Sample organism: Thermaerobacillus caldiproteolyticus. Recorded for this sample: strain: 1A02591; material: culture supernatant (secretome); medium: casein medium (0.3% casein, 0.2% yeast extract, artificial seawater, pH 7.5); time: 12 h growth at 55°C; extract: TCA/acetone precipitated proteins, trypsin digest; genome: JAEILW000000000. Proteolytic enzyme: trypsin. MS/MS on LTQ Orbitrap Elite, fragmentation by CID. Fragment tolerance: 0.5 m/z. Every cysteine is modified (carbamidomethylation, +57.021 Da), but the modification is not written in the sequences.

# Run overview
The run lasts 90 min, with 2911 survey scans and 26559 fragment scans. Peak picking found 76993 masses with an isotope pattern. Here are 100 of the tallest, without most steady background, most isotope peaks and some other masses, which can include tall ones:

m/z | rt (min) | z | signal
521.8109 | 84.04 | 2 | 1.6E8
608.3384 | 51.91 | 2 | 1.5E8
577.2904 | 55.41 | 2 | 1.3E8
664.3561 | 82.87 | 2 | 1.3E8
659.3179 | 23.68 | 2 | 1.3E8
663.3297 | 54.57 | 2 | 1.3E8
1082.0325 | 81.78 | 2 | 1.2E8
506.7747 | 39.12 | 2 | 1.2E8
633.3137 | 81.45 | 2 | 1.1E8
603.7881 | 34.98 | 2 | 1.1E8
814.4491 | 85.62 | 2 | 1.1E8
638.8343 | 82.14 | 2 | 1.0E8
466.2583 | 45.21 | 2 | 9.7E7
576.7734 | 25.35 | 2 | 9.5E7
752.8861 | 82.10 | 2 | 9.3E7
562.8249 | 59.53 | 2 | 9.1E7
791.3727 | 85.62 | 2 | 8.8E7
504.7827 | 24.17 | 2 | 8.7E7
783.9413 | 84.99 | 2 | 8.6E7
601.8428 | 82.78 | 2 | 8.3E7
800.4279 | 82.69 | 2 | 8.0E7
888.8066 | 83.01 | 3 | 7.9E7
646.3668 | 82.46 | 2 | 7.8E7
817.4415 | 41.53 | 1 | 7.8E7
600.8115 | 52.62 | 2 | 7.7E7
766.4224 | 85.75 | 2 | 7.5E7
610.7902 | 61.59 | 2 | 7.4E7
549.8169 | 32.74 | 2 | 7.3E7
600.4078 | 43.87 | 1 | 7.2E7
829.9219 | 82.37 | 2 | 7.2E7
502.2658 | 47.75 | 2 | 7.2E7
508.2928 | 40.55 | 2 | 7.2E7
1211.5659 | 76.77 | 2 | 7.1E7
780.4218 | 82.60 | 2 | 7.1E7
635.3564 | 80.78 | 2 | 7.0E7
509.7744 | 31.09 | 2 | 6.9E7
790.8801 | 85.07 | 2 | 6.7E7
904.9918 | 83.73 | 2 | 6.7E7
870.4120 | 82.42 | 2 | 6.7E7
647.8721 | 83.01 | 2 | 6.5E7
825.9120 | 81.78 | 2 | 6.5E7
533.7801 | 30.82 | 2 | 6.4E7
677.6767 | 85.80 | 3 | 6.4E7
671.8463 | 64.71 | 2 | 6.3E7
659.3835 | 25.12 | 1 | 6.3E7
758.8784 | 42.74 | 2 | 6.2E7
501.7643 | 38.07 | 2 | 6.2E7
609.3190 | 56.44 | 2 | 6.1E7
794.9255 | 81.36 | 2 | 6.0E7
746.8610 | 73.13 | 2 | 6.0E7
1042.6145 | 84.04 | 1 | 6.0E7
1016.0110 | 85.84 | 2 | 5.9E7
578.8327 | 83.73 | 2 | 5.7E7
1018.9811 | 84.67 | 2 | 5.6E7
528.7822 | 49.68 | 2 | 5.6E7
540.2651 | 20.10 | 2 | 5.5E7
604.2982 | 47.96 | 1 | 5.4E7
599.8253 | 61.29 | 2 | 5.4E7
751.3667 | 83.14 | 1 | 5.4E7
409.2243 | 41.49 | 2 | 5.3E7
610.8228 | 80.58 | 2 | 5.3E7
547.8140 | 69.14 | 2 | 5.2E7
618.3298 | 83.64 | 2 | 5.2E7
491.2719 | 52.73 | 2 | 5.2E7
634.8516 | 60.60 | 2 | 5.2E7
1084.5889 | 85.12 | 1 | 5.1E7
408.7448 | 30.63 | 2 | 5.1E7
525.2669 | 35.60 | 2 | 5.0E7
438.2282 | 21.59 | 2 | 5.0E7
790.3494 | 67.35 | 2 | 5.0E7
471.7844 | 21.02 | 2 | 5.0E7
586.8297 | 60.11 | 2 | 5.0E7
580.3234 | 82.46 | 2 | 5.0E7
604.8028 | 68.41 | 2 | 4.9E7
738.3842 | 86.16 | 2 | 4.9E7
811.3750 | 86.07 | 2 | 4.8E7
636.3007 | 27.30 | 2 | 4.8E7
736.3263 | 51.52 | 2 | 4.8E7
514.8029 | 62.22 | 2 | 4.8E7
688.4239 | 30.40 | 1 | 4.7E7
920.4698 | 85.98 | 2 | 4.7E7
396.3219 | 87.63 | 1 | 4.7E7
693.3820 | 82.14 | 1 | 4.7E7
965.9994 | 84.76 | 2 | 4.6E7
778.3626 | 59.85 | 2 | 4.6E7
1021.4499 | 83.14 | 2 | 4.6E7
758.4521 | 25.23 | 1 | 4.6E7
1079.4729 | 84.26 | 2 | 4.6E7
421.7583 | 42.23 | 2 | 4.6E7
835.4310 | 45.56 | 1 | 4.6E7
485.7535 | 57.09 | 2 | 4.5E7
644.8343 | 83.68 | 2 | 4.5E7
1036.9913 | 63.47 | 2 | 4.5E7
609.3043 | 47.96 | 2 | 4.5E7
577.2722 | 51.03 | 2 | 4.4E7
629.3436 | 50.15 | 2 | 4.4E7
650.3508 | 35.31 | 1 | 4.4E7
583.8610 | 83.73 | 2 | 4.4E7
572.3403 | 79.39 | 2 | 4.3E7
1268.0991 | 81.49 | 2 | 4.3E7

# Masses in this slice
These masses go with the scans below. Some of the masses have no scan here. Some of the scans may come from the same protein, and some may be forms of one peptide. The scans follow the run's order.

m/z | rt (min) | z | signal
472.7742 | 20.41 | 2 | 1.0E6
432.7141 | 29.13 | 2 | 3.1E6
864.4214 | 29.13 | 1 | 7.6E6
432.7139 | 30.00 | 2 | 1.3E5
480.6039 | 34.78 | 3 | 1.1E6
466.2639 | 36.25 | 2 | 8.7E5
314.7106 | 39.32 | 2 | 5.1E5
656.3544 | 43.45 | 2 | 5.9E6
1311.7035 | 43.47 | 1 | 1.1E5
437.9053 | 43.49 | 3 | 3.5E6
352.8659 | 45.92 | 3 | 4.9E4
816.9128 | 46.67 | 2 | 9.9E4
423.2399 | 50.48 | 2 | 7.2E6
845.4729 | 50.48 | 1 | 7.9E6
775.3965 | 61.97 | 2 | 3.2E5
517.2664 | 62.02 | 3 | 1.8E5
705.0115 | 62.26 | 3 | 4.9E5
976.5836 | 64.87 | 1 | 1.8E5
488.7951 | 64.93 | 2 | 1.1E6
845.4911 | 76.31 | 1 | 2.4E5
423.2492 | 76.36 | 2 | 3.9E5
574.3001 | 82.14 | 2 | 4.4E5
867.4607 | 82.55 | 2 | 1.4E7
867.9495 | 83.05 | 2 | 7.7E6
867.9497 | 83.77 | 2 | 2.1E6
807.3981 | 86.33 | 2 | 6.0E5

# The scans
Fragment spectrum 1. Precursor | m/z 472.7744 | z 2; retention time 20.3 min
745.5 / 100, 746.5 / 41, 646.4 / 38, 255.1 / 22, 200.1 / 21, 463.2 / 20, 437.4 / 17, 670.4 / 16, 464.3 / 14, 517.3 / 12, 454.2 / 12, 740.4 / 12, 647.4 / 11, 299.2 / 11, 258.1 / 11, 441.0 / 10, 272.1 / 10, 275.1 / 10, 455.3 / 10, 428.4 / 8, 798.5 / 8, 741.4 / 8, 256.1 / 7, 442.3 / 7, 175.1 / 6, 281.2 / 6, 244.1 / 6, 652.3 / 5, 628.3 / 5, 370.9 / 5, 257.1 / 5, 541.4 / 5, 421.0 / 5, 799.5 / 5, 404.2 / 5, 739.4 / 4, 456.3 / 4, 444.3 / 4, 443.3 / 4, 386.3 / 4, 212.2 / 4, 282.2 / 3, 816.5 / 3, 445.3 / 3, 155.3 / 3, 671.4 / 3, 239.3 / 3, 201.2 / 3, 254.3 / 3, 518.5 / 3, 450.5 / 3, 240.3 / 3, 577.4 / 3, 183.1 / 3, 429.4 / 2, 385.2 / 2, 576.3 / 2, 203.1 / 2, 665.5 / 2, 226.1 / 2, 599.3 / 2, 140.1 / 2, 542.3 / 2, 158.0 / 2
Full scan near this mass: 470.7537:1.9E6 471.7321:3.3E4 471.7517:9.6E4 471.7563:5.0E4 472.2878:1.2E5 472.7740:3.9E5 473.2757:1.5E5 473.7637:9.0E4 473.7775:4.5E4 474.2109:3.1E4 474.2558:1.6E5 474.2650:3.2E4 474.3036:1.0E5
Likeliest peptide: AKVEIEQK - 0.99
From: DNA gyrase subunit A (gyrA, A0A7V9Z5B1, Thermaerobacillus caldiproteolyticus)
Peak annotations: 275.1 [y2], 404.2 [y3], 517.3 [y4], 646.4 [y5], 745.5 [y6], 437.4 [y7(2+)], 200.1 [b2], 299.2 [b3], 541.4 [b5], 670.4 [b6], 798.5 [b7], 258.1 [y2-NH3], 386.3 [y3-H2O], 628.3 [y5-H2O], 183.1 [b2-NH3], 281.2 [b3-H2O], 652.3 [b6-H2O], 428.4 [b4 or y7-H2O(2+)], 518.5 [y4 iso1], 542.3 [b5 iso1], 647.4 [y5 iso1], 671.4 [b6 iso1], 746.5 [y6 iso1], 799.5 [b7 iso1]

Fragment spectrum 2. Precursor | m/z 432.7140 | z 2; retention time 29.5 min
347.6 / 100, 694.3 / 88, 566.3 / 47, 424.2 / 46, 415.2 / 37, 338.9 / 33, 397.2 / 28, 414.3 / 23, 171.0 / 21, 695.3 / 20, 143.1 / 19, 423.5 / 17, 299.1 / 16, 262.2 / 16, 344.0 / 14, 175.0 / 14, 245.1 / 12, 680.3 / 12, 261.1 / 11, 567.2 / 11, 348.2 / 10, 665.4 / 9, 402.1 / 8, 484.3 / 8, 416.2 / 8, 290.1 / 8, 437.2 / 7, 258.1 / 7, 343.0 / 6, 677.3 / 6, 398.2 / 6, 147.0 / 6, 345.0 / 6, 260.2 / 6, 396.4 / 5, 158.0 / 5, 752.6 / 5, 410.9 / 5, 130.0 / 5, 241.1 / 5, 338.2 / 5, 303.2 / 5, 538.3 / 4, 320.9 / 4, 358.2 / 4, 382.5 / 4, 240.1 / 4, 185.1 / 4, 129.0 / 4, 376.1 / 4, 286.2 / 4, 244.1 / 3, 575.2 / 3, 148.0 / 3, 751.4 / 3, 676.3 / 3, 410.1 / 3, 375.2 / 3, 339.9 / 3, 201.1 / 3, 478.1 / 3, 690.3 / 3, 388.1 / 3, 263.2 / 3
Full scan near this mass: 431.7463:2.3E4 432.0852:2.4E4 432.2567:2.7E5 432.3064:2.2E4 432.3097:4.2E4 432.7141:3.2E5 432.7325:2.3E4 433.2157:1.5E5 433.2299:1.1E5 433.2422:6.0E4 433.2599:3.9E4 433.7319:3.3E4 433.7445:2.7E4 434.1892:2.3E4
Likeliest peptide: AVQEFDR - 0.95
From: Small ribosomal subunit protein bS6 (rpsF, A0A7V9Z5B0, Thermaerobacillus caldiproteolyticus)
Peak annotations: 175.0 [y1], 290.1 [y2], 437.2 [y3], 566.3 [y4], 694.3 [y5], 347.6 [y5(2+)], 397.2 [y6(2+)], 171.0 [b2], 299.1 [b3], 575.2 [b5], 690.3 [b6], 158.0 [y1-NH3], 676.3 [y5-H2O], 677.3 [y5-NH3], 338.9 [y5-H2O(2+)], 410.1 [b4-H2O], 143.1 [a2], 423.5 [precursor-H2O(2+)], 567.2 [y4 iso1], 695.3 [y5 iso1]

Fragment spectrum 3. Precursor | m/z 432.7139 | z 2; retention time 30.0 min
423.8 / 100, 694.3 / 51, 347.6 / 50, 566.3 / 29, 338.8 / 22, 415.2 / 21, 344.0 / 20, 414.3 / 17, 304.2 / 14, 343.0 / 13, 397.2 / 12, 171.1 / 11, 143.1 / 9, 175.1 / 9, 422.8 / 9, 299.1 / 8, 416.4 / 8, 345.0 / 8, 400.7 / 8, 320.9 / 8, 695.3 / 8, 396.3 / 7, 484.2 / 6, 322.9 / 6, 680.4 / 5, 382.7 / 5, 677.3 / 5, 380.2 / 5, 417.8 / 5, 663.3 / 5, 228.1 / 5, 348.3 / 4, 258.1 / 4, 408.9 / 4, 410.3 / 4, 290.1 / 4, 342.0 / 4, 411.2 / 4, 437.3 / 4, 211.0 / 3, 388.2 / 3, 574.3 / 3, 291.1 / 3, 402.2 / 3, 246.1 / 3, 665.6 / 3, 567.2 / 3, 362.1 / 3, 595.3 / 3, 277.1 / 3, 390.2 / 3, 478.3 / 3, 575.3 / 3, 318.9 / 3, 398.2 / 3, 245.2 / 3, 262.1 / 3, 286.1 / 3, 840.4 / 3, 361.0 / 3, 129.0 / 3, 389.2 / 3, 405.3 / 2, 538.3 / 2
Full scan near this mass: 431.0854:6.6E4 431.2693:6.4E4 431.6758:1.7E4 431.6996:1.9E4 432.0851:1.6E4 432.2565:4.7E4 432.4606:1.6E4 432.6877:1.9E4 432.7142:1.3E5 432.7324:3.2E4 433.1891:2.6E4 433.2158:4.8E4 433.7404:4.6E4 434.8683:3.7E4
Same precursor as scan 2. Recurring here: scan 2's b5, y1, y2, y3, y4, y5, y5(2+) and y6(2+).
Likeliest peptide: AVQEFDR - 0.95
From: Small ribosomal subunit protein bS6 (rpsF, A0A7V9Z5B0, Thermaerobacillus caldiproteolyticus)
Peak annotations: 175.1 [y1], 290.1 [y2], 437.3 [y3], 566.3 [y4], 694.3 [y5], 347.6 [y5(2+)], 397.2 [y6(2+)], 171.1 [b2], 299.1 [b3], 575.3 [b5], 677.3 [y5-NH3], 338.8 [y5-H2O(2+)], 410.3 [b4-H2O], 143.1 [a2], 423.8 [precursor-H2O(2+)], 567.2 [y4 iso1], 695.3 [y5 iso1]

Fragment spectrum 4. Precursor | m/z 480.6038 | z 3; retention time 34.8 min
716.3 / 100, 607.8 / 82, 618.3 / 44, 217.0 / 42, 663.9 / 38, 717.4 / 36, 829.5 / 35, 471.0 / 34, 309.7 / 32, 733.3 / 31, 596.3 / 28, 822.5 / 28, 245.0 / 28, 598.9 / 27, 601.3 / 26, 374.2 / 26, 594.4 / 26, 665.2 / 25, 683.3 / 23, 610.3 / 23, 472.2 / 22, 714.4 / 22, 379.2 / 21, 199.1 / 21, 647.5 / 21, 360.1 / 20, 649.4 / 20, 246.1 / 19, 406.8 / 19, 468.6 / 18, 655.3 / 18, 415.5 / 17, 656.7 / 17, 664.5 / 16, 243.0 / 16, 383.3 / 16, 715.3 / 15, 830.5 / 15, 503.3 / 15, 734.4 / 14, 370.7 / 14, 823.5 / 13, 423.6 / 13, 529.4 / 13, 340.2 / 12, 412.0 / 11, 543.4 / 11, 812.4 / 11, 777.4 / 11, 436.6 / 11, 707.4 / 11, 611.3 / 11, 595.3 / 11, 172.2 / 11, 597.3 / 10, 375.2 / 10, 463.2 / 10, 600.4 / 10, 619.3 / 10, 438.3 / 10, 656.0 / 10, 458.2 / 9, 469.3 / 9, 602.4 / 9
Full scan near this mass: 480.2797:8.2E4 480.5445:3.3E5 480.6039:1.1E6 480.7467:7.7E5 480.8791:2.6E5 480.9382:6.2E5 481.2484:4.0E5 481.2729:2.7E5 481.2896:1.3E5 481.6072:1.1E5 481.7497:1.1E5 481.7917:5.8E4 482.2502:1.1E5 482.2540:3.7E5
Likeliest peptide: IIRPNLDDEARK - 0.99
From: Small ribosomal subunit protein bS6 (rpsF, A0A7V9Z5B0, Thermaerobacillus caldiproteolyticus)
Peak annotations: 374.2 [y3], 503.3 [y4], 618.3 [y5], 309.7 [y5(2+)], 733.3 [y6], 529.4 [y9(2+)], 607.8 [y10(2+)], 663.9 [y11(2+)], 383.3 [b3], 594.4 [b5], 707.4 [b6], 822.5 [b7], 412.0 [b7(2+)], 469.3 [b8(2+)], 647.5 [b11(2+)], 601.3 [y5-NH3], 463.2 [b4-NH3], 595.3 [b5 iso1], 602.4 [y5-NH3 iso1], 619.3 [y5 iso1], 734.4 [y6 iso1], 823.5 [b7 iso1]

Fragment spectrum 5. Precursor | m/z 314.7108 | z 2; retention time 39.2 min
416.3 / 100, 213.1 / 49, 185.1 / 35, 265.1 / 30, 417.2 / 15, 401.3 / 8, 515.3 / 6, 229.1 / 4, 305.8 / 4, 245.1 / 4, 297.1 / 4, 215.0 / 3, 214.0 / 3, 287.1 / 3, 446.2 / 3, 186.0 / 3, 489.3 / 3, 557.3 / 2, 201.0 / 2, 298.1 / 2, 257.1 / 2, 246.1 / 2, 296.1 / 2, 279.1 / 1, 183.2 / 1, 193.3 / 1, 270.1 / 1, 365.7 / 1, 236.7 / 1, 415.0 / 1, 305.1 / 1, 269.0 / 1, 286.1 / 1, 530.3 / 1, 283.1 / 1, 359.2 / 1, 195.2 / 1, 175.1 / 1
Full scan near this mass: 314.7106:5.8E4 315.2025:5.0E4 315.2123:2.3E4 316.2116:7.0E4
Likeliest peptide: none found

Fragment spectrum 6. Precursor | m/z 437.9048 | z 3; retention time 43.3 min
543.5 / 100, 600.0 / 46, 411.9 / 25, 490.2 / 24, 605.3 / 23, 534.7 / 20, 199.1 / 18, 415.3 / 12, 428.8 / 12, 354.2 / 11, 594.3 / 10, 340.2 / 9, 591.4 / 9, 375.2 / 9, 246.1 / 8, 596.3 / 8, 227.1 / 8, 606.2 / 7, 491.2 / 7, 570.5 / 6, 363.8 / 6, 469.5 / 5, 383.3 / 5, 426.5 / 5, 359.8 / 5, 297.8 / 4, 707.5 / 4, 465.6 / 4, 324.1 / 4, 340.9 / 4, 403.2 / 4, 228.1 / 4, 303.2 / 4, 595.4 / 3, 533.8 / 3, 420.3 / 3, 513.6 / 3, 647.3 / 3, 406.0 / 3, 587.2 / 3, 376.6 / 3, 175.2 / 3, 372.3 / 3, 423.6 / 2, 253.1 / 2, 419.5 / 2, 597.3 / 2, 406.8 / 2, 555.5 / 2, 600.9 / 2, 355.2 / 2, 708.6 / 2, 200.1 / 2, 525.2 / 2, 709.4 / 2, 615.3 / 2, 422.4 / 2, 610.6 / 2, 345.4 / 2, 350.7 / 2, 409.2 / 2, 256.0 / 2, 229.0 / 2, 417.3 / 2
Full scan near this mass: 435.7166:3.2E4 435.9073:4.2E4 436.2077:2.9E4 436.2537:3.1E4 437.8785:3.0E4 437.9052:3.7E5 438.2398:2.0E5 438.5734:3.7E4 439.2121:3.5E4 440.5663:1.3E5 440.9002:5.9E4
Relative to scan 4, the neutral mass is about 128.10 Da lighter. The peaks in common include scan 4's b3, b5, b6 and b7(2+). Moved by the same mass, divided by the ion's charge: that scan's y3 to 246.1 (y2 here), y4 to 375.2 (y3 here), y5 to 490.2 (y4 here), y6 to 605.3 (y5 here), y10(2+) to 543.5 (y9(2+) here).
Likeliest peptide: IIRPNLDDEAR - 0.99
From: Small ribosomal subunit protein bS6 (rpsF, A0A7V9Z5B0, Thermaerobacillus caldiproteolyticus)
Peak annotations: 175.2 [y1], 246.1 [y2], 375.2 [y3], 490.2 [y4], 605.3 [y5], 303.2 [y5(2+)], 359.8 [y6(2+)], 543.5 [y9(2+)], 600.0 [y10(2+)], 227.1 [b2], 383.3 [b3], 594.3 [b5], 707.5 [b6], 354.2 [b6(2+)], 411.9 [b7(2+)], 199.1 [a2], 534.7 [y9-NH3(2+) or y9-H2O(2+)], 491.2 [y4 iso1], 595.4 [b5 iso1], 606.2 [y5 iso1], 708.6 [b6 iso1]

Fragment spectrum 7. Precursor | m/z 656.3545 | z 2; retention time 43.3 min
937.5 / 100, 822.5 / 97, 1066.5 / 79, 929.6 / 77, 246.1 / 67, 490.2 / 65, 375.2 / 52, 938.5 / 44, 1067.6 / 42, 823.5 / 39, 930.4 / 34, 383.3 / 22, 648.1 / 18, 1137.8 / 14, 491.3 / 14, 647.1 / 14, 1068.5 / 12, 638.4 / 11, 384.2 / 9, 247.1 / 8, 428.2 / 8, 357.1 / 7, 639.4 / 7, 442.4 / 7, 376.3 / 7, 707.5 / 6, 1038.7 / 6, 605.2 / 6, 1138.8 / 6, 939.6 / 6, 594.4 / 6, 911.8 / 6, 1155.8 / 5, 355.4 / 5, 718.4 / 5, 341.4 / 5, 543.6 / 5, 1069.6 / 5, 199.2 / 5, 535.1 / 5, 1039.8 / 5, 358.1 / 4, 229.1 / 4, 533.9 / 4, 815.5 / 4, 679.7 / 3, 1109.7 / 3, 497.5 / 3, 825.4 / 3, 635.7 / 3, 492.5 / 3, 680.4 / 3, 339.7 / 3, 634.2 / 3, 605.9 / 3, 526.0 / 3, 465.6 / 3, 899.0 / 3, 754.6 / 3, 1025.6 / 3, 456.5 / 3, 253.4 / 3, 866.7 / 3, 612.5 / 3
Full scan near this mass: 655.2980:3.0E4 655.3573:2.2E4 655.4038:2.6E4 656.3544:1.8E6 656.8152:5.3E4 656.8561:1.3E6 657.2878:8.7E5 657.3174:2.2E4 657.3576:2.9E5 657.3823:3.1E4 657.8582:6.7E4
The same neutral mass as scan 6, at another charge and at about the same time. Recurring here: that scan's b3, b5, b6, y2, y3, y4 and y5.
Likeliest peptide: IIRPNLDDEAR - 0.99
From: Small ribosomal subunit protein bS6 (rpsF, A0A7V9Z5B0, Thermaerobacillus caldiproteolyticus)
Peak annotations: 246.1 [y2], 375.2 [y3], 490.2 [y4], 605.2 [y5], 718.4 [y6], 929.6 [y8], 383.3 [b3], 594.4 [b5], 707.5 [b6], 822.5 [b7], 937.5 [b8], 1066.5 [b9], 229.1 [y2-NH3], 357.1 [y3-H2O], 199.2 [a2], 355.4 [a3], 647.1 [precursor-H2O(2+)], 648.1 [precursor-NH3(2+)], 376.3 [y3 iso1], 491.3 [y4 iso1], 823.5 [b7 iso1], 930.4 [y8 iso1], 938.5 [b8 iso1], 1067.6 [b9 iso1]

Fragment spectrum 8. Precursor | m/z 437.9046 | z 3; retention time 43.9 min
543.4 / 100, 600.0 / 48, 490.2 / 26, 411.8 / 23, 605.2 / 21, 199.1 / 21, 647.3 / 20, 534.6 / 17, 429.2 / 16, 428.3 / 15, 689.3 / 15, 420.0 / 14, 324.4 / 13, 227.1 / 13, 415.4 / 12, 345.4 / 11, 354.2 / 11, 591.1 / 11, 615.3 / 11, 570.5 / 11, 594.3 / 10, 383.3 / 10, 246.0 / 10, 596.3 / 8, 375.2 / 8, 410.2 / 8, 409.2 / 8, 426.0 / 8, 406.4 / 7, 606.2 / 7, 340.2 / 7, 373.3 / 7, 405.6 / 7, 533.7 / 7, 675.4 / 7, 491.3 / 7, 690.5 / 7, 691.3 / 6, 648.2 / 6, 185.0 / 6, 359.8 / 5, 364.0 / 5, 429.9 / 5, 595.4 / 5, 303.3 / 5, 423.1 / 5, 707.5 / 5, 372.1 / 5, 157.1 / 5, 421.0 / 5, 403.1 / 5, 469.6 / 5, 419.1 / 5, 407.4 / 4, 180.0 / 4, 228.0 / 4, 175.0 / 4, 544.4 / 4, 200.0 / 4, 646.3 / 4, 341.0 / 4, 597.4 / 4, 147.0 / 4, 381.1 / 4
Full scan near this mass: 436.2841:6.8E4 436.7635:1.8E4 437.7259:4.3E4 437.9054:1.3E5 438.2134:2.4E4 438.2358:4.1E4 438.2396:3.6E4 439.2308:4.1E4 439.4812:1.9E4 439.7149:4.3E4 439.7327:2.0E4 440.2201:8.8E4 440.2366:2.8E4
The same precursor as scan 6. Recurring here: that scan's y1, y2, y3, y4, y5, y6(2+), y9(2+) and y10(2+).
Likeliest peptide: IIRPNLDDEAR - 0.99
From: Small ribosomal subunit protein bS6 (rpsF, A0A7V9Z5B0, Thermaerobacillus caldiproteolyticus)
Peak annotations: 175.0 [y1], 246.0 [y2], 375.2 [y3], 490.2 [y4], 605.2 [y5], 359.8 [y6(2+)], 543.4 [y9(2+)], 600.0 [y10(2+)], 227.1 [b2], 383.3 [b3], 594.3 [b5], 707.5 [b6], 354.2 [b6(2+)], 411.8 [b7(2+)], 157.1 [y1-H2O], 345.4 [b6-H2O(2+)], 199.1 [a2], 491.3 [y4 iso1], 595.4 [b5 iso1], 606.2 [y5 iso1]

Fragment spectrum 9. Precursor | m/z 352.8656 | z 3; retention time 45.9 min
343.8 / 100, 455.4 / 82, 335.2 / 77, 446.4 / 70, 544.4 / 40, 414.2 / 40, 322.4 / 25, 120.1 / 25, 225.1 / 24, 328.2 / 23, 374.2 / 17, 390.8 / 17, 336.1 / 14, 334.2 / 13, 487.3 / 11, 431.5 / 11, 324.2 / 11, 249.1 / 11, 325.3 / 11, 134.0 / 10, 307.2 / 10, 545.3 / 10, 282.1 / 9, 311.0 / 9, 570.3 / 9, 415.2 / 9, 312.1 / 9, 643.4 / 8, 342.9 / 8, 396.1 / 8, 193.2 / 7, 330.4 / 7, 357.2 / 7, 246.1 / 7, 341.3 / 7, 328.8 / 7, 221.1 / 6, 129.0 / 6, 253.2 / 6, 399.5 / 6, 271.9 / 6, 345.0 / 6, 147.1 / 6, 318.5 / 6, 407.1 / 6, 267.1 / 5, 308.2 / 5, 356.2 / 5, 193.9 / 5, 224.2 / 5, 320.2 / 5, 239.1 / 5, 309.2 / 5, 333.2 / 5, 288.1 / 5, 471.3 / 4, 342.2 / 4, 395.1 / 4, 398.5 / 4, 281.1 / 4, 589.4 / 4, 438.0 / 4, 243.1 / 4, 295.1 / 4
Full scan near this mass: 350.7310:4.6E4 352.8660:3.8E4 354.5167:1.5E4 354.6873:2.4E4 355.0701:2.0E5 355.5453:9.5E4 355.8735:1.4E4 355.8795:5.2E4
Likeliest peptide: FEHVGIQVK - 0.99
From: Lactoylglutathione lyase (HNR31_003215, A0A7V9Z9A6, Thermaerobacillus caldiproteolyticus)
Peak annotations: 147.1 [y1], 246.1 [y2], 374.2 [y3], 487.3 [y4], 544.4 [y5], 643.4 [y6], 322.4 [y6(2+)], 390.8 [y7(2+)], 455.4 [y8(2+)], 414.2 [b3], 570.3 [b5], 356.2 [y3-H2O], 357.2 [y3-NH3], 249.1 [a2], 120.1 [imm(F)], 415.2 [b3 iso1], 545.3 [y5 iso1]

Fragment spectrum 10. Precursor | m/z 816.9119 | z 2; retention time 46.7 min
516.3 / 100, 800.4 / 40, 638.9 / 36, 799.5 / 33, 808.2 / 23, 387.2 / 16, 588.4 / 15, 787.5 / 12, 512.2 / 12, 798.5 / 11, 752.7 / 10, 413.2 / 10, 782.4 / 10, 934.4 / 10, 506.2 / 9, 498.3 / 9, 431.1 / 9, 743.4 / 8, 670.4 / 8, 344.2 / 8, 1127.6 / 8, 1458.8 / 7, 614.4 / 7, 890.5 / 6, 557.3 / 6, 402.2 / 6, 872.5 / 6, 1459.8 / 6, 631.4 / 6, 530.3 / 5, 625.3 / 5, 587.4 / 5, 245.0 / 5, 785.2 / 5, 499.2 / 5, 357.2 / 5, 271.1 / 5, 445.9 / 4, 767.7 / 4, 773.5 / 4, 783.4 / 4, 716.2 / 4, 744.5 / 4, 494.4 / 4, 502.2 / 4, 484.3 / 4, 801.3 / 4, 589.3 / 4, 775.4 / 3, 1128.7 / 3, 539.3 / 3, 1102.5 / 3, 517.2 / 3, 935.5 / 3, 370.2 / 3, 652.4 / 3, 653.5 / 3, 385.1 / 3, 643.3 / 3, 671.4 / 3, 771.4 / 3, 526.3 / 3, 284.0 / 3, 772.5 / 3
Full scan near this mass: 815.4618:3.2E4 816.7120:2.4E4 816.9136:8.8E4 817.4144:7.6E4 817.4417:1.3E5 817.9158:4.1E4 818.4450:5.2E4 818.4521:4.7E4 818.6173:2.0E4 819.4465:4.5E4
Likeliest peptide: KIDGITDLRDESDR - 0.30
From: DNA gyrase subunit A (gyrA, A0A7V9Z5B1, Thermaerobacillus caldiproteolyticus), if the peptide is right
Peak annotations: 506.2 [y4], 890.5 [y7], 445.9 [y7(2+)], 638.9 [y11(2+)], 752.7 [y13(2+)], 357.2 [b3], 743.4 [b7], 1127.6 [b10], 1458.8 [b13], 872.5 [y7-H2O], 808.2 [precursor-H2O(2+)], 744.5 [b7 iso1], 1128.7 [b10 iso1], 1459.8 [b13 iso1]

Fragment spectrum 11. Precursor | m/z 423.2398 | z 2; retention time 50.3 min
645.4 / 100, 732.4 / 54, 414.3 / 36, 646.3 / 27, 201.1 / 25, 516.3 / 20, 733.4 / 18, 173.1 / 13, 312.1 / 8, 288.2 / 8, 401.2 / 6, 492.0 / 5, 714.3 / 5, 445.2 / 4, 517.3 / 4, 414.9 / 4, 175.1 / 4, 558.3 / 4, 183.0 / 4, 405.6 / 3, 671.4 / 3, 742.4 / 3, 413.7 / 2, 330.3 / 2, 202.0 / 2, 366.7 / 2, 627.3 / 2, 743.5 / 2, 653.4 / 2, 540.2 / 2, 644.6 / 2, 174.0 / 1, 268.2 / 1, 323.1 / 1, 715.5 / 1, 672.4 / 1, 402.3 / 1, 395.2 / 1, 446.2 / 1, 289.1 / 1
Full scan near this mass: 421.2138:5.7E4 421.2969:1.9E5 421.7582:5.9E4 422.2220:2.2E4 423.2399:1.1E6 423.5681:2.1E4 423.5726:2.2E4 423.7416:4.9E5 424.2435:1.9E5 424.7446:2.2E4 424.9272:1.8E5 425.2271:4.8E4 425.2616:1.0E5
Likeliest peptide: ISEDIIR - 0.99
From: Small ribosomal subunit protein bS6 (rpsF, A0A7V9Z5B0, Thermaerobacillus caldiproteolyticus)
Peak annotations: 175.1 [y1], 288.2 [y2], 401.2 [y3], 516.3 [y4], 645.4 [y5], 732.4 [y6], 366.7 [y6(2+)], 201.1 [b2], 330.3 [b3], 445.2 [b4], 558.3 [b5], 671.4 [b6], 714.3 [y6-H2O], 183.0 [b2-H2O], 312.1 [b3-H2O], 173.1 [a2], 414.3 [precursor-H2O(2+)], 402.3 [y3 iso1], 446.2 [b4 iso1], 517.3 [y4 iso1], 646.3 [y5 iso1], 672.4 [b6 iso1], 715.5 [y6-H2O iso1], 733.4 [y6 iso1]

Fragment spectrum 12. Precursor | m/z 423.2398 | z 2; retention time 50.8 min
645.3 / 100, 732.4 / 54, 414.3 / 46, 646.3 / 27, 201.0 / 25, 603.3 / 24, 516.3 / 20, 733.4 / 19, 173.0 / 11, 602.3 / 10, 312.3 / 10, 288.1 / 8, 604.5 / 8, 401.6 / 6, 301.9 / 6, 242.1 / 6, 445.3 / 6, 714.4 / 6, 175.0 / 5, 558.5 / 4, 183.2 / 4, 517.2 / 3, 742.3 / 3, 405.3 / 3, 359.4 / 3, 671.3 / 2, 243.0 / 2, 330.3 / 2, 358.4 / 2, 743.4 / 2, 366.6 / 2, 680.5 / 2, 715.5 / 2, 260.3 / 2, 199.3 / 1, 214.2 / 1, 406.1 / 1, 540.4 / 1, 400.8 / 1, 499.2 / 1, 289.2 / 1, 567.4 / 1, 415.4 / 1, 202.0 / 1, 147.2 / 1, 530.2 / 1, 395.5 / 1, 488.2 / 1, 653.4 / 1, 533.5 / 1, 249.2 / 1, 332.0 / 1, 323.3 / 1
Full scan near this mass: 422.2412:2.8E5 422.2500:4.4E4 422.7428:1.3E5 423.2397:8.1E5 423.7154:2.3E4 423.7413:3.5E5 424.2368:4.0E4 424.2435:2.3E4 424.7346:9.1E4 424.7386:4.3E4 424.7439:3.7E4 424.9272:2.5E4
The same precursor as scan 11. Recurring here: scan 11's b4, b5, b6, y1, y2, y4, y5 and y6.
Likeliest peptide: ISEDIIR - 0.99
From: Small ribosomal subunit protein bS6 (rpsF, A0A7V9Z5B0, Thermaerobacillus caldiproteolyticus)
Peak annotations: 175.0 [y1], 288.1 [y2], 516.3 [y4], 645.3 [y5], 732.4 [y6], 201.0 [b2], 330.3 [b3], 445.3 [b4], 558.5 [b5], 671.3 [b6], 714.4 [y6-H2O], 183.2 [b2-H2O], 312.3 [b3-H2O], 173.0 [a2], 414.3 [precursor-H2O(2+)], 517.2 [y4 iso1], 646.3 [y5 iso1], 715.5 [y6-H2O iso1], 733.4 [y6 iso1]

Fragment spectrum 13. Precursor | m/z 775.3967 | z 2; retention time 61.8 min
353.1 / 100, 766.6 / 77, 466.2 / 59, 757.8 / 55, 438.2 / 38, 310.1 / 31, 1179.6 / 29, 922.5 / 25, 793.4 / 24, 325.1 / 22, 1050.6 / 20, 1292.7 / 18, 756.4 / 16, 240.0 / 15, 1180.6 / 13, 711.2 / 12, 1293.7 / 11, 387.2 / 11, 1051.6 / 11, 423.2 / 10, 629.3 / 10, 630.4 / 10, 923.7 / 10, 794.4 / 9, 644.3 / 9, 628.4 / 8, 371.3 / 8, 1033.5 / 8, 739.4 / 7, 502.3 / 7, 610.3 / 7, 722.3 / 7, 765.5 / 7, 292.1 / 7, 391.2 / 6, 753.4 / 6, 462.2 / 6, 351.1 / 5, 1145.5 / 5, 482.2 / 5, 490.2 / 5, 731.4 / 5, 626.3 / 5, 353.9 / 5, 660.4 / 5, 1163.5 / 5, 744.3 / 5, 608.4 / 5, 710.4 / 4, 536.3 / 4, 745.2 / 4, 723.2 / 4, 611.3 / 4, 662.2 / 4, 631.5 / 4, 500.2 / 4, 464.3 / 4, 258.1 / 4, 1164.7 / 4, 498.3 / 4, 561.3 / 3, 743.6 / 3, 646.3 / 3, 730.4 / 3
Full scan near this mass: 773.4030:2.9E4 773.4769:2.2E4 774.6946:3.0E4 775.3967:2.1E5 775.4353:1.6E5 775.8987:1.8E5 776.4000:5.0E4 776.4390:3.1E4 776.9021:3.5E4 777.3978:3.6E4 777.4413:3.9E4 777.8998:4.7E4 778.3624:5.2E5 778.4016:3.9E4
Likeliest peptide: EKIEQEYQDLVR - 0.99
From: DNA gyrase subunit A (gyrA, A0A7V9Z5B1, Thermaerobacillus caldiproteolyticus)
Peak annotations: 387.2 [y3], 502.3 [y4], 630.4 [y5], 793.4 [y6], 922.5 [y7], 1050.6 [y8], 1179.6 [y9], 1292.7 [y10], 711.2 [y11(2+)], 258.1 [b2], 371.3 [b3], 500.2 [b4], 628.4 [b5], 1163.5 [b9], 1033.5 [y8-NH3], 240.0 [b2-H2O], 482.2 [b4-H2O], 610.3 [b5-H2O], 739.4 [b6-H2O], 1145.5 [b9-H2O], 766.6 [precursor-H2O(2+)], 631.5 [y5 iso1], 794.4 [y6 iso1], 1051.6 [y8 iso1], 1164.7 [b9 iso1], 1180.6 [y9 iso1], 1293.7 [y10 iso1]

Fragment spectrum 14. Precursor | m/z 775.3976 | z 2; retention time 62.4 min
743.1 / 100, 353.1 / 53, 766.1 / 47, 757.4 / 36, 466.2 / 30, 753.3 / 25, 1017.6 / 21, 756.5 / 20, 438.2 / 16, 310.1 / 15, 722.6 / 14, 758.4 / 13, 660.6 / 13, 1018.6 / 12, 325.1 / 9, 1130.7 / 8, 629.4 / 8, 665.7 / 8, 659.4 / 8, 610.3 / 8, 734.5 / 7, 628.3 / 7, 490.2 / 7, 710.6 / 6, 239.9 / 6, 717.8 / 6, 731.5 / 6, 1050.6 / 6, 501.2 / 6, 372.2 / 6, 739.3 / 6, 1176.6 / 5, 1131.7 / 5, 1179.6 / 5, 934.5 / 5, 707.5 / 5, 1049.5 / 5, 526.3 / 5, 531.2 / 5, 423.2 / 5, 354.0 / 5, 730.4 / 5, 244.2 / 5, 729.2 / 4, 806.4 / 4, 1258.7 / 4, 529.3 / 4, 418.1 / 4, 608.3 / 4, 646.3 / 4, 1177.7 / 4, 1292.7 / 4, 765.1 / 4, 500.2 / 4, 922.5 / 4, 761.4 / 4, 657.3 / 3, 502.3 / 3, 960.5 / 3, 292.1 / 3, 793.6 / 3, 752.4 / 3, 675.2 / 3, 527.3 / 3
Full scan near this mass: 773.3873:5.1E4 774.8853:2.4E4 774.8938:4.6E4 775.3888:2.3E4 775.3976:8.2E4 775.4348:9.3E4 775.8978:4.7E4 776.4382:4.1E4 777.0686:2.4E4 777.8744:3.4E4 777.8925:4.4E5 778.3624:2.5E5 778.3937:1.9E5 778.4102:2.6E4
Same precursor as scan 13. Recurring here: that scan's b4, b5, y6, y7, y8, y9 and y10.
Likeliest peptide: EKIEQEYQDLVR - 0.99
From: DNA gyrase subunit A (gyrA, A0A7V9Z5B1, Thermaerobacillus caldiproteolyticus)
Peak annotations: 793.6 [y6], 922.5 [y7], 1050.6 [y8], 1179.6 [y9], 1292.7 [y10], 500.2 [b4], 628.3 [b5], 757.4 [b6], 353.1 [b3-H2O], 610.3 [b5-H2O], 739.3 [b6-H2O], 1258.7 [b10-H2O], 766.1 [precursor-H2O(2+)], 354.0 [b3-H2O iso1], 758.4 [b6 iso1]

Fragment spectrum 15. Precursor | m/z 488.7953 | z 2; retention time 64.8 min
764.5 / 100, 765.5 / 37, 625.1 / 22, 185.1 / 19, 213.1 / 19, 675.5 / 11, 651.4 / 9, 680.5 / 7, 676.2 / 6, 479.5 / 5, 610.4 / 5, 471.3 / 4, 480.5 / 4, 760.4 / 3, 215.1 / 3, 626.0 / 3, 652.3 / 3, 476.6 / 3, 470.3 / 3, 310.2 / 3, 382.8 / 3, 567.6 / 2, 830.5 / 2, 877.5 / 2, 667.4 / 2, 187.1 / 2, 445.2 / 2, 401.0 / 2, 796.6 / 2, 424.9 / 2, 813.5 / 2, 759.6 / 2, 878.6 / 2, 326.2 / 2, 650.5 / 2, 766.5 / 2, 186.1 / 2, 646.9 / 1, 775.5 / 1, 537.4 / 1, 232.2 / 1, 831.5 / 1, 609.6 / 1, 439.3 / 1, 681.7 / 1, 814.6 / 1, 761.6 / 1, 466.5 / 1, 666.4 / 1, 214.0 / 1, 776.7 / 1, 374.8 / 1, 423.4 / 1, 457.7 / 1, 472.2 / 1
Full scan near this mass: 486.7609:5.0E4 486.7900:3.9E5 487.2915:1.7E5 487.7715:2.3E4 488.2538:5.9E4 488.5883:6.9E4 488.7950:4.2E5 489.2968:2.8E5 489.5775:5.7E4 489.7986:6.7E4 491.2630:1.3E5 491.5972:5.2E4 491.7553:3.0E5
Likeliest peptide: VILNNLYK - 0.99
From: DNA gyrase subunit A (gyrA, A0A7V9Z5B1, Thermaerobacillus caldiproteolyticus)
Peak annotations: 310.2 [y2], 651.4 [y5], 764.5 [y6], 382.8 [y6(2+)], 877.5 [y7], 213.1 [b2], 667.4 [b6], 830.5 [b7], 185.1 [a2], 652.3 [y5 iso1], 765.5 [y6 iso1], 831.5 [b7 iso1]

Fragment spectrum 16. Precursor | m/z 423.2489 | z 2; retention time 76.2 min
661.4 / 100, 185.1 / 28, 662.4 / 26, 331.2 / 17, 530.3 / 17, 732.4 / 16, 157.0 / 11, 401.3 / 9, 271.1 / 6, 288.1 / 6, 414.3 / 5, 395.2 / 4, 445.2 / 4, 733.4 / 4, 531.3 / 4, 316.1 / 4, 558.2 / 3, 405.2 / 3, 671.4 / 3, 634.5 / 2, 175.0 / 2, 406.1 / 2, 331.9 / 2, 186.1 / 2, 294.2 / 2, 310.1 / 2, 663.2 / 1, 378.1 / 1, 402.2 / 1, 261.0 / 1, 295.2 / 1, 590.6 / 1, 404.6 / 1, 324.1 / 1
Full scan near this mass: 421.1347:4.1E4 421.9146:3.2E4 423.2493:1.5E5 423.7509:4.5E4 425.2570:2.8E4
Likeliest peptide: IAMELLR - 0.99
From: DNA gyrase subunit A (gyrA, A0A7V9Z5B1, Thermaerobacillus caldiproteolyticus)
Peak annotations: 175.0 [y1], 401.3 [y3], 530.3 [y4], 661.4 [y5], 331.2 [y5(2+)], 732.4 [y6], 185.1 [b2], 316.1 [b3], 445.2 [b4], 558.2 [b5], 671.4 [b6], 271.1 [y2-NH3], 157.0 [a2 or y1-H2O], 414.3 [precursor-H2O(2+)], 402.2 [y3 iso1], 531.3 [y4 iso1], 662.4 [y5 iso1], 733.4 [y6 iso1]

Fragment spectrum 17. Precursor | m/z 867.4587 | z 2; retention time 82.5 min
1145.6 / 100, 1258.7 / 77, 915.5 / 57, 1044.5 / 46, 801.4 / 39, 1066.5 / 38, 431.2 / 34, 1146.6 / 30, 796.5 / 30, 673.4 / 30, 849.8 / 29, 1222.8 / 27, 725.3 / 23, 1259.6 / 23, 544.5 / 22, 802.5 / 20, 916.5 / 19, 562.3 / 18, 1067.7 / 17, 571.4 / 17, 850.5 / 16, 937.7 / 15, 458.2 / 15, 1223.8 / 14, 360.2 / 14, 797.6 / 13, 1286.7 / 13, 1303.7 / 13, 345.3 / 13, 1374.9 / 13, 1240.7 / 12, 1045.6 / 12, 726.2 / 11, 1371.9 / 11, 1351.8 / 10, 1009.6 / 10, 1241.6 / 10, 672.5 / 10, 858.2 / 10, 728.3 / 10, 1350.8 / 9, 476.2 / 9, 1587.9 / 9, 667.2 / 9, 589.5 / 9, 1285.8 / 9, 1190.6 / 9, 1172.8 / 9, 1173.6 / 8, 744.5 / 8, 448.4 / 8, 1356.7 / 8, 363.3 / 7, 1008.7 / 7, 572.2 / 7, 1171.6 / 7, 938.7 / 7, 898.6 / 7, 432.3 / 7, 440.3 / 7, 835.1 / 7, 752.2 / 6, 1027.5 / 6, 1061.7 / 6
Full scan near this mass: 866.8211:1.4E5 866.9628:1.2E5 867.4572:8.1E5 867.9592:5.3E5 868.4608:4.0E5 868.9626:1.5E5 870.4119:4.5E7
Likeliest peptide: FNTILTENGAEIANVK - 0.99
From: Small ribosomal subunit protein bS6 (rpsF, A0A7V9Z5B0, Thermaerobacillus caldiproteolyticus)
Peak annotations: 360.2 [y3], 431.2 [y4], 673.4 [y6], 744.5 [y7], 801.4 [y8], 915.5 [y9], 1044.5 [y10], 1145.6 [y11], 1258.7 [y12], 363.3 [b3], 476.2 [b4], 1190.6 [b11], 1303.7 [b12], 1027.5 [y10-NH3], 1240.7 [y12-H2O], 345.3 [b3-H2O], 571.4 [b5-H2O], 672.5 [b6-H2O], 1286.7 [b12-NH3], 1356.7 [b13-H2O], 448.4 [a4], 458.2 [b4-H2O or y9(2+)], 432.3 [y4 iso1], 916.5 [y9 iso1], 1045.6 [y10 iso1], 1146.6 [y11 iso1], 1259.6 [y12 iso1]

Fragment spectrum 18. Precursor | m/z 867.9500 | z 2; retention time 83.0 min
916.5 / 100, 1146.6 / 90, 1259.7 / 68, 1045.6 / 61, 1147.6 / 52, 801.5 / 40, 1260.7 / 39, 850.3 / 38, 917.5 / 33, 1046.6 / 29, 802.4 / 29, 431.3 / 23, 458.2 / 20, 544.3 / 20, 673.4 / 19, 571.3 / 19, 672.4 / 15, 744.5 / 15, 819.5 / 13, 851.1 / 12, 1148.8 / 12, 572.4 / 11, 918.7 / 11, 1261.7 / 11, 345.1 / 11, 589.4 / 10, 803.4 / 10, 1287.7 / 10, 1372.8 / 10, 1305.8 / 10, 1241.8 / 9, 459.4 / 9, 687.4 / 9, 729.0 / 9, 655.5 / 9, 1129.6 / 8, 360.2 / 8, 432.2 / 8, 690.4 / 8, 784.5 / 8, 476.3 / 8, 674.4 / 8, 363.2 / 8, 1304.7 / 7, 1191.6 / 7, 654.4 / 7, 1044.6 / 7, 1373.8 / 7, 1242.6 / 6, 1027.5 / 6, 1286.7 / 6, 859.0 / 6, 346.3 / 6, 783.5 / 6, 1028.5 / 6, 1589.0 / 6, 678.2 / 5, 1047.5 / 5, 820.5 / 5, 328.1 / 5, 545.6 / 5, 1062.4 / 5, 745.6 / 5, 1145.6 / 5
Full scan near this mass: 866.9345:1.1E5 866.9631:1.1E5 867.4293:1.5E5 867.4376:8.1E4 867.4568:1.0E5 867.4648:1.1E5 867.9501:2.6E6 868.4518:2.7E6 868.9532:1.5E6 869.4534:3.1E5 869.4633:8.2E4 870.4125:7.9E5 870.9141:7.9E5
Against scan 17, the neutral mass is about 0.98 Da heavier. Shared peaks include scan 17's b3, b4, y3, y4, y7 and y8.
Likeliest peptide: FNTILTEN[Deamidated]GAEIANVK - 0.99
From: Small ribosomal subunit protein bS6 (rpsF, A0A7V9Z5B0, Thermaerobacillus caldiproteolyticus)
Peak annotations: 360.2 [y3], 431.3 [y4], 544.3 [y5], 744.5 [y7], 801.5 [y8], 916.5 [y9], 1045.6 [y10], 1146.6 [y11], 1259.7 [y12], 1372.8 [y13], 363.2 [b3], 476.3 [b4], 589.4 [b5], 690.4 [b6], 819.5 [b7], 1062.4 [b10], 1191.6 [b11], 1304.7 [b12], 1589.0 [b15], 655.5 [y6-H2O], 783.5 [y8-H2O], 784.5 [y8-NH3], 1027.5 [y10-H2O], 1129.6 [y11-NH3], 1241.8 [y12-H2O], 345.1 [b3-H2O], 458.2 [b4-H2O], 571.3 [b5-H2O], 672.4 [b6-H2O], 1044.6 [b10-H2O], 1286.7 [b12-H2O], 1287.7 [b12-NH3], 673.4 [y6 or b6-NH3], 859.0 [precursor-H2O(2+)], 432.2 [y4 iso1], 745.6 [y7 iso1], 820.5 [b7 iso1], 917.5 [y9 iso1], 1046.6 [y10 iso1], 1147.6 [y11 iso1], 1260.7 [y12 iso1], 1373.8 [y13 iso1]

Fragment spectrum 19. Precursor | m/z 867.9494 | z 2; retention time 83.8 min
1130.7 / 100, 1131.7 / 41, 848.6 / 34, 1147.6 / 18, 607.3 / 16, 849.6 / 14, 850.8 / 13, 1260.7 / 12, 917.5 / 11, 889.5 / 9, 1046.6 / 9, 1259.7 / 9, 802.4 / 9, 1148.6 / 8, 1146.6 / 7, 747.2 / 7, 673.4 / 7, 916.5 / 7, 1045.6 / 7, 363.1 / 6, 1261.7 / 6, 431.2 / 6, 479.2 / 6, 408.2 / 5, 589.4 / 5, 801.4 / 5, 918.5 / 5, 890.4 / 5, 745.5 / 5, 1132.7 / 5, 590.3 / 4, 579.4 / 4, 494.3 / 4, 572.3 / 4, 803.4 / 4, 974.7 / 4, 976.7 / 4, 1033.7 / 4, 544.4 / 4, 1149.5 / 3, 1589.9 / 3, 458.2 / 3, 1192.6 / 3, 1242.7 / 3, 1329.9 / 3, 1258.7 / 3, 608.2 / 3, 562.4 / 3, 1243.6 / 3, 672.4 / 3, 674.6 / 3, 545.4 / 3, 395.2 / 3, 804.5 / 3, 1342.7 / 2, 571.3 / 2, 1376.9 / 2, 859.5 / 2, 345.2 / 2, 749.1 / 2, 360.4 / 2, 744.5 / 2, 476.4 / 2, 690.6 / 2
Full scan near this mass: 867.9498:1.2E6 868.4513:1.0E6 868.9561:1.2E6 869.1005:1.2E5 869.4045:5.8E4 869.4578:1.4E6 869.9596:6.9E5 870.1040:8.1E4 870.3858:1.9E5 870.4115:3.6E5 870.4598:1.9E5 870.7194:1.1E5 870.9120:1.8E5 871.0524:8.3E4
The same precursor as scan 18. Shared peaks include that scan's b4, b5, y3, y4, y5, y7, y11 and y12.
Likeliest peptide: FNTILTEN[Deamidated]GAEIANVK - 0.90
From: Small ribosomal subunit protein bS6 (rpsF, A0A7V9Z5B0, Thermaerobacillus caldiproteolyticus)
Peak annotations: 360.4 [y3], 431.2 [y4], 544.4 [y5], 744.5 [y7], 1146.6 [y11], 1259.7 [y12], 363.1 [b3], 476.4 [b4], 589.4 [b5], 1242.7 [y12-NH3], 345.2 [b3-H2O], 458.2 [b4-H2O], 571.3 [b5-H2O], 572.3 [b5-NH3], 672.4 [b6-H2O], 802.4 [b7-NH3], 917.5 [b8-NH3], 803.4 [b7-NH3 iso1], 918.5 [b8-NH3 iso1], 1243.6 [y12-NH3 iso1]

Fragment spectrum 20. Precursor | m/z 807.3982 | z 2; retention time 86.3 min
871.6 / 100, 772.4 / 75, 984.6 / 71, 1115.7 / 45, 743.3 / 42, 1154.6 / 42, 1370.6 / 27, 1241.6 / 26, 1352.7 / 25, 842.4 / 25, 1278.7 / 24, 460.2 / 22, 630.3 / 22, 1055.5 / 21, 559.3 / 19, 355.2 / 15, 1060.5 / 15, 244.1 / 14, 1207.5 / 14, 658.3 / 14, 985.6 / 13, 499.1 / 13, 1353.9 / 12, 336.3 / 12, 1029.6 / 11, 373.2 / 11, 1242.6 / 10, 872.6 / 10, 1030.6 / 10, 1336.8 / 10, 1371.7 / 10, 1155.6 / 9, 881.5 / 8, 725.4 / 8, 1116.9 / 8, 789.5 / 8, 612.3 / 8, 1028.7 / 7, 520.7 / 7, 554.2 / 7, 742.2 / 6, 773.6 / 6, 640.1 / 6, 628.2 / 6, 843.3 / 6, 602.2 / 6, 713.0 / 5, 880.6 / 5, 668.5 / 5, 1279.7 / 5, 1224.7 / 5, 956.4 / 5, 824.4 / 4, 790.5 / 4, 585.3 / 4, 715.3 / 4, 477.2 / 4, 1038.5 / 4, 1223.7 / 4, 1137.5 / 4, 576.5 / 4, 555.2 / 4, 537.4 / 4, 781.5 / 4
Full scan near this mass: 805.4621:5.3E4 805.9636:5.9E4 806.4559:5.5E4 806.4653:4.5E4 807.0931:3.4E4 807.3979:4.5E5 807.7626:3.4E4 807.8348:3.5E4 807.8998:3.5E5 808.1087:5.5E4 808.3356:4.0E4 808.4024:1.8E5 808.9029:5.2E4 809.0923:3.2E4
Likeliest peptide: DGYYMIVNVVSEPK - 0.99
From: Small ribosomal subunit protein bS6 (rpsF, A0A7V9Z5B0, Thermaerobacillus caldiproteolyticus)
Peak annotations: 244.1 [y2], 373.2 [y3], 460.2 [y4], 559.3 [y5], 658.3 [y6], 772.4 [y7], 871.6 [y8], 984.6 [y9], 1115.7 [y10], 1278.7 [y11], 336.3 [b3], 499.1 [b4], 630.3 [b5], 743.3 [b6], 842.4 [b7], 956.4 [b8], 1055.5 [b9], 1154.6 [b10], 1241.6 [b11], 1370.6 [b12], 355.2 [y3-H2O], 612.3 [b5-H2O], 725.4 [b6-H2O], 824.4 [b7-H2O], 1038.5 [b9-NH3], 1137.5 [b10-NH3], 1223.7 [b11-H2O], 1224.7 [b11-NH3], 1352.7 [b12-H2O], 602.2 [a5], 715.3 [a6], 773.6 [y7 iso1], 843.3 [b7 iso1], 872.6 [y8 iso1], 985.6 [y9 iso1], 1155.6 [b10 iso1], 1242.6 [b11 iso1], 1279.7 [y11 iso1], 1353.9 [b12-H2O iso1], 1371.7 [b12 iso1]

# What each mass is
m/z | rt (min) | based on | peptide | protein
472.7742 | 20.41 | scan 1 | AKVEIEQK | gyrA
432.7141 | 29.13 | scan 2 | AVQEFDR | rpsF
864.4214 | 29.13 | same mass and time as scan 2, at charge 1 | AVQEFDR | rpsF
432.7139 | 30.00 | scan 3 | AVQEFDR | rpsF
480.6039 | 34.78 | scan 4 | IIRPNLDDEARK | rpsF
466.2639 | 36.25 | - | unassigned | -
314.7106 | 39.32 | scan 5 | unassigned | -
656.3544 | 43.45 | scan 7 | IIRPNLDDEAR | rpsF
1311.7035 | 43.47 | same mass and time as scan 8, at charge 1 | IIRPNLDDEAR | rpsF
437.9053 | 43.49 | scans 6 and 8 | IIRPNLDDEAR | rpsF
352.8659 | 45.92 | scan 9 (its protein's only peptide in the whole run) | FEHVGIQVK | Lactoylglutathione lyase (A0A7V9Z9A6) (rests on one peptide)
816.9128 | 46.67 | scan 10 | KIDGITDLRDESDR (only a guess) | gyrA, if the peptide is right
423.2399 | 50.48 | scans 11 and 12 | ISEDIIR | rpsF
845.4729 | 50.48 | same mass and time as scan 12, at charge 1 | ISEDIIR | rpsF
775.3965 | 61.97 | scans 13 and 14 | EKIEQEYQDLVR | gyrA
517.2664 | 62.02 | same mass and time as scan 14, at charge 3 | EKIEQEYQDLVR | gyrA
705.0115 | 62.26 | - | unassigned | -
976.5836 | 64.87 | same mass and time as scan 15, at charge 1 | VILNNLYK | gyrA
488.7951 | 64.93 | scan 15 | VILNNLYK | gyrA
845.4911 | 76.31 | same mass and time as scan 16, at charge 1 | IAMELLR | gyrA
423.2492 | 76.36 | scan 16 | IAMELLR | gyrA
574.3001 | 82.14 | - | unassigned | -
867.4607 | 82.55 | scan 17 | FNTILTENGAEIANVK | rpsF
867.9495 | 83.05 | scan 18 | FNTILTEN[Deamidated]GAEIANVK | rpsF
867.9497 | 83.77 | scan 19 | FNTILTEN[Deamidated]GAEIANVK | rpsF
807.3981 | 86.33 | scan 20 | DGYYMIVNVVSEPK | rpsF

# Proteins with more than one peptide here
- Scans 1, 13, 14, 15 and 16: 4 peptides of DNA gyrase subunit A (gyrA, A0A7V9Z5B1, Thermaerobacillus caldiproteolyticus). These scans cover residues 131-137, 245-252, 315-322 and 438-449 of its 822 residues. Scan 10 may belong here too.
- Scans 2, 3, 4, 6, 7, 8, 11, 12, 17, 18, 19 and 20: 6 peptides of Small ribosomal subunit protein bS6 (rpsF, A0A7V9Z5B0, Thermaerobacillus caldiproteolyticus). These scans cover residues 10-21, 27-42, 58-78 and 82-88 of its 96 residues.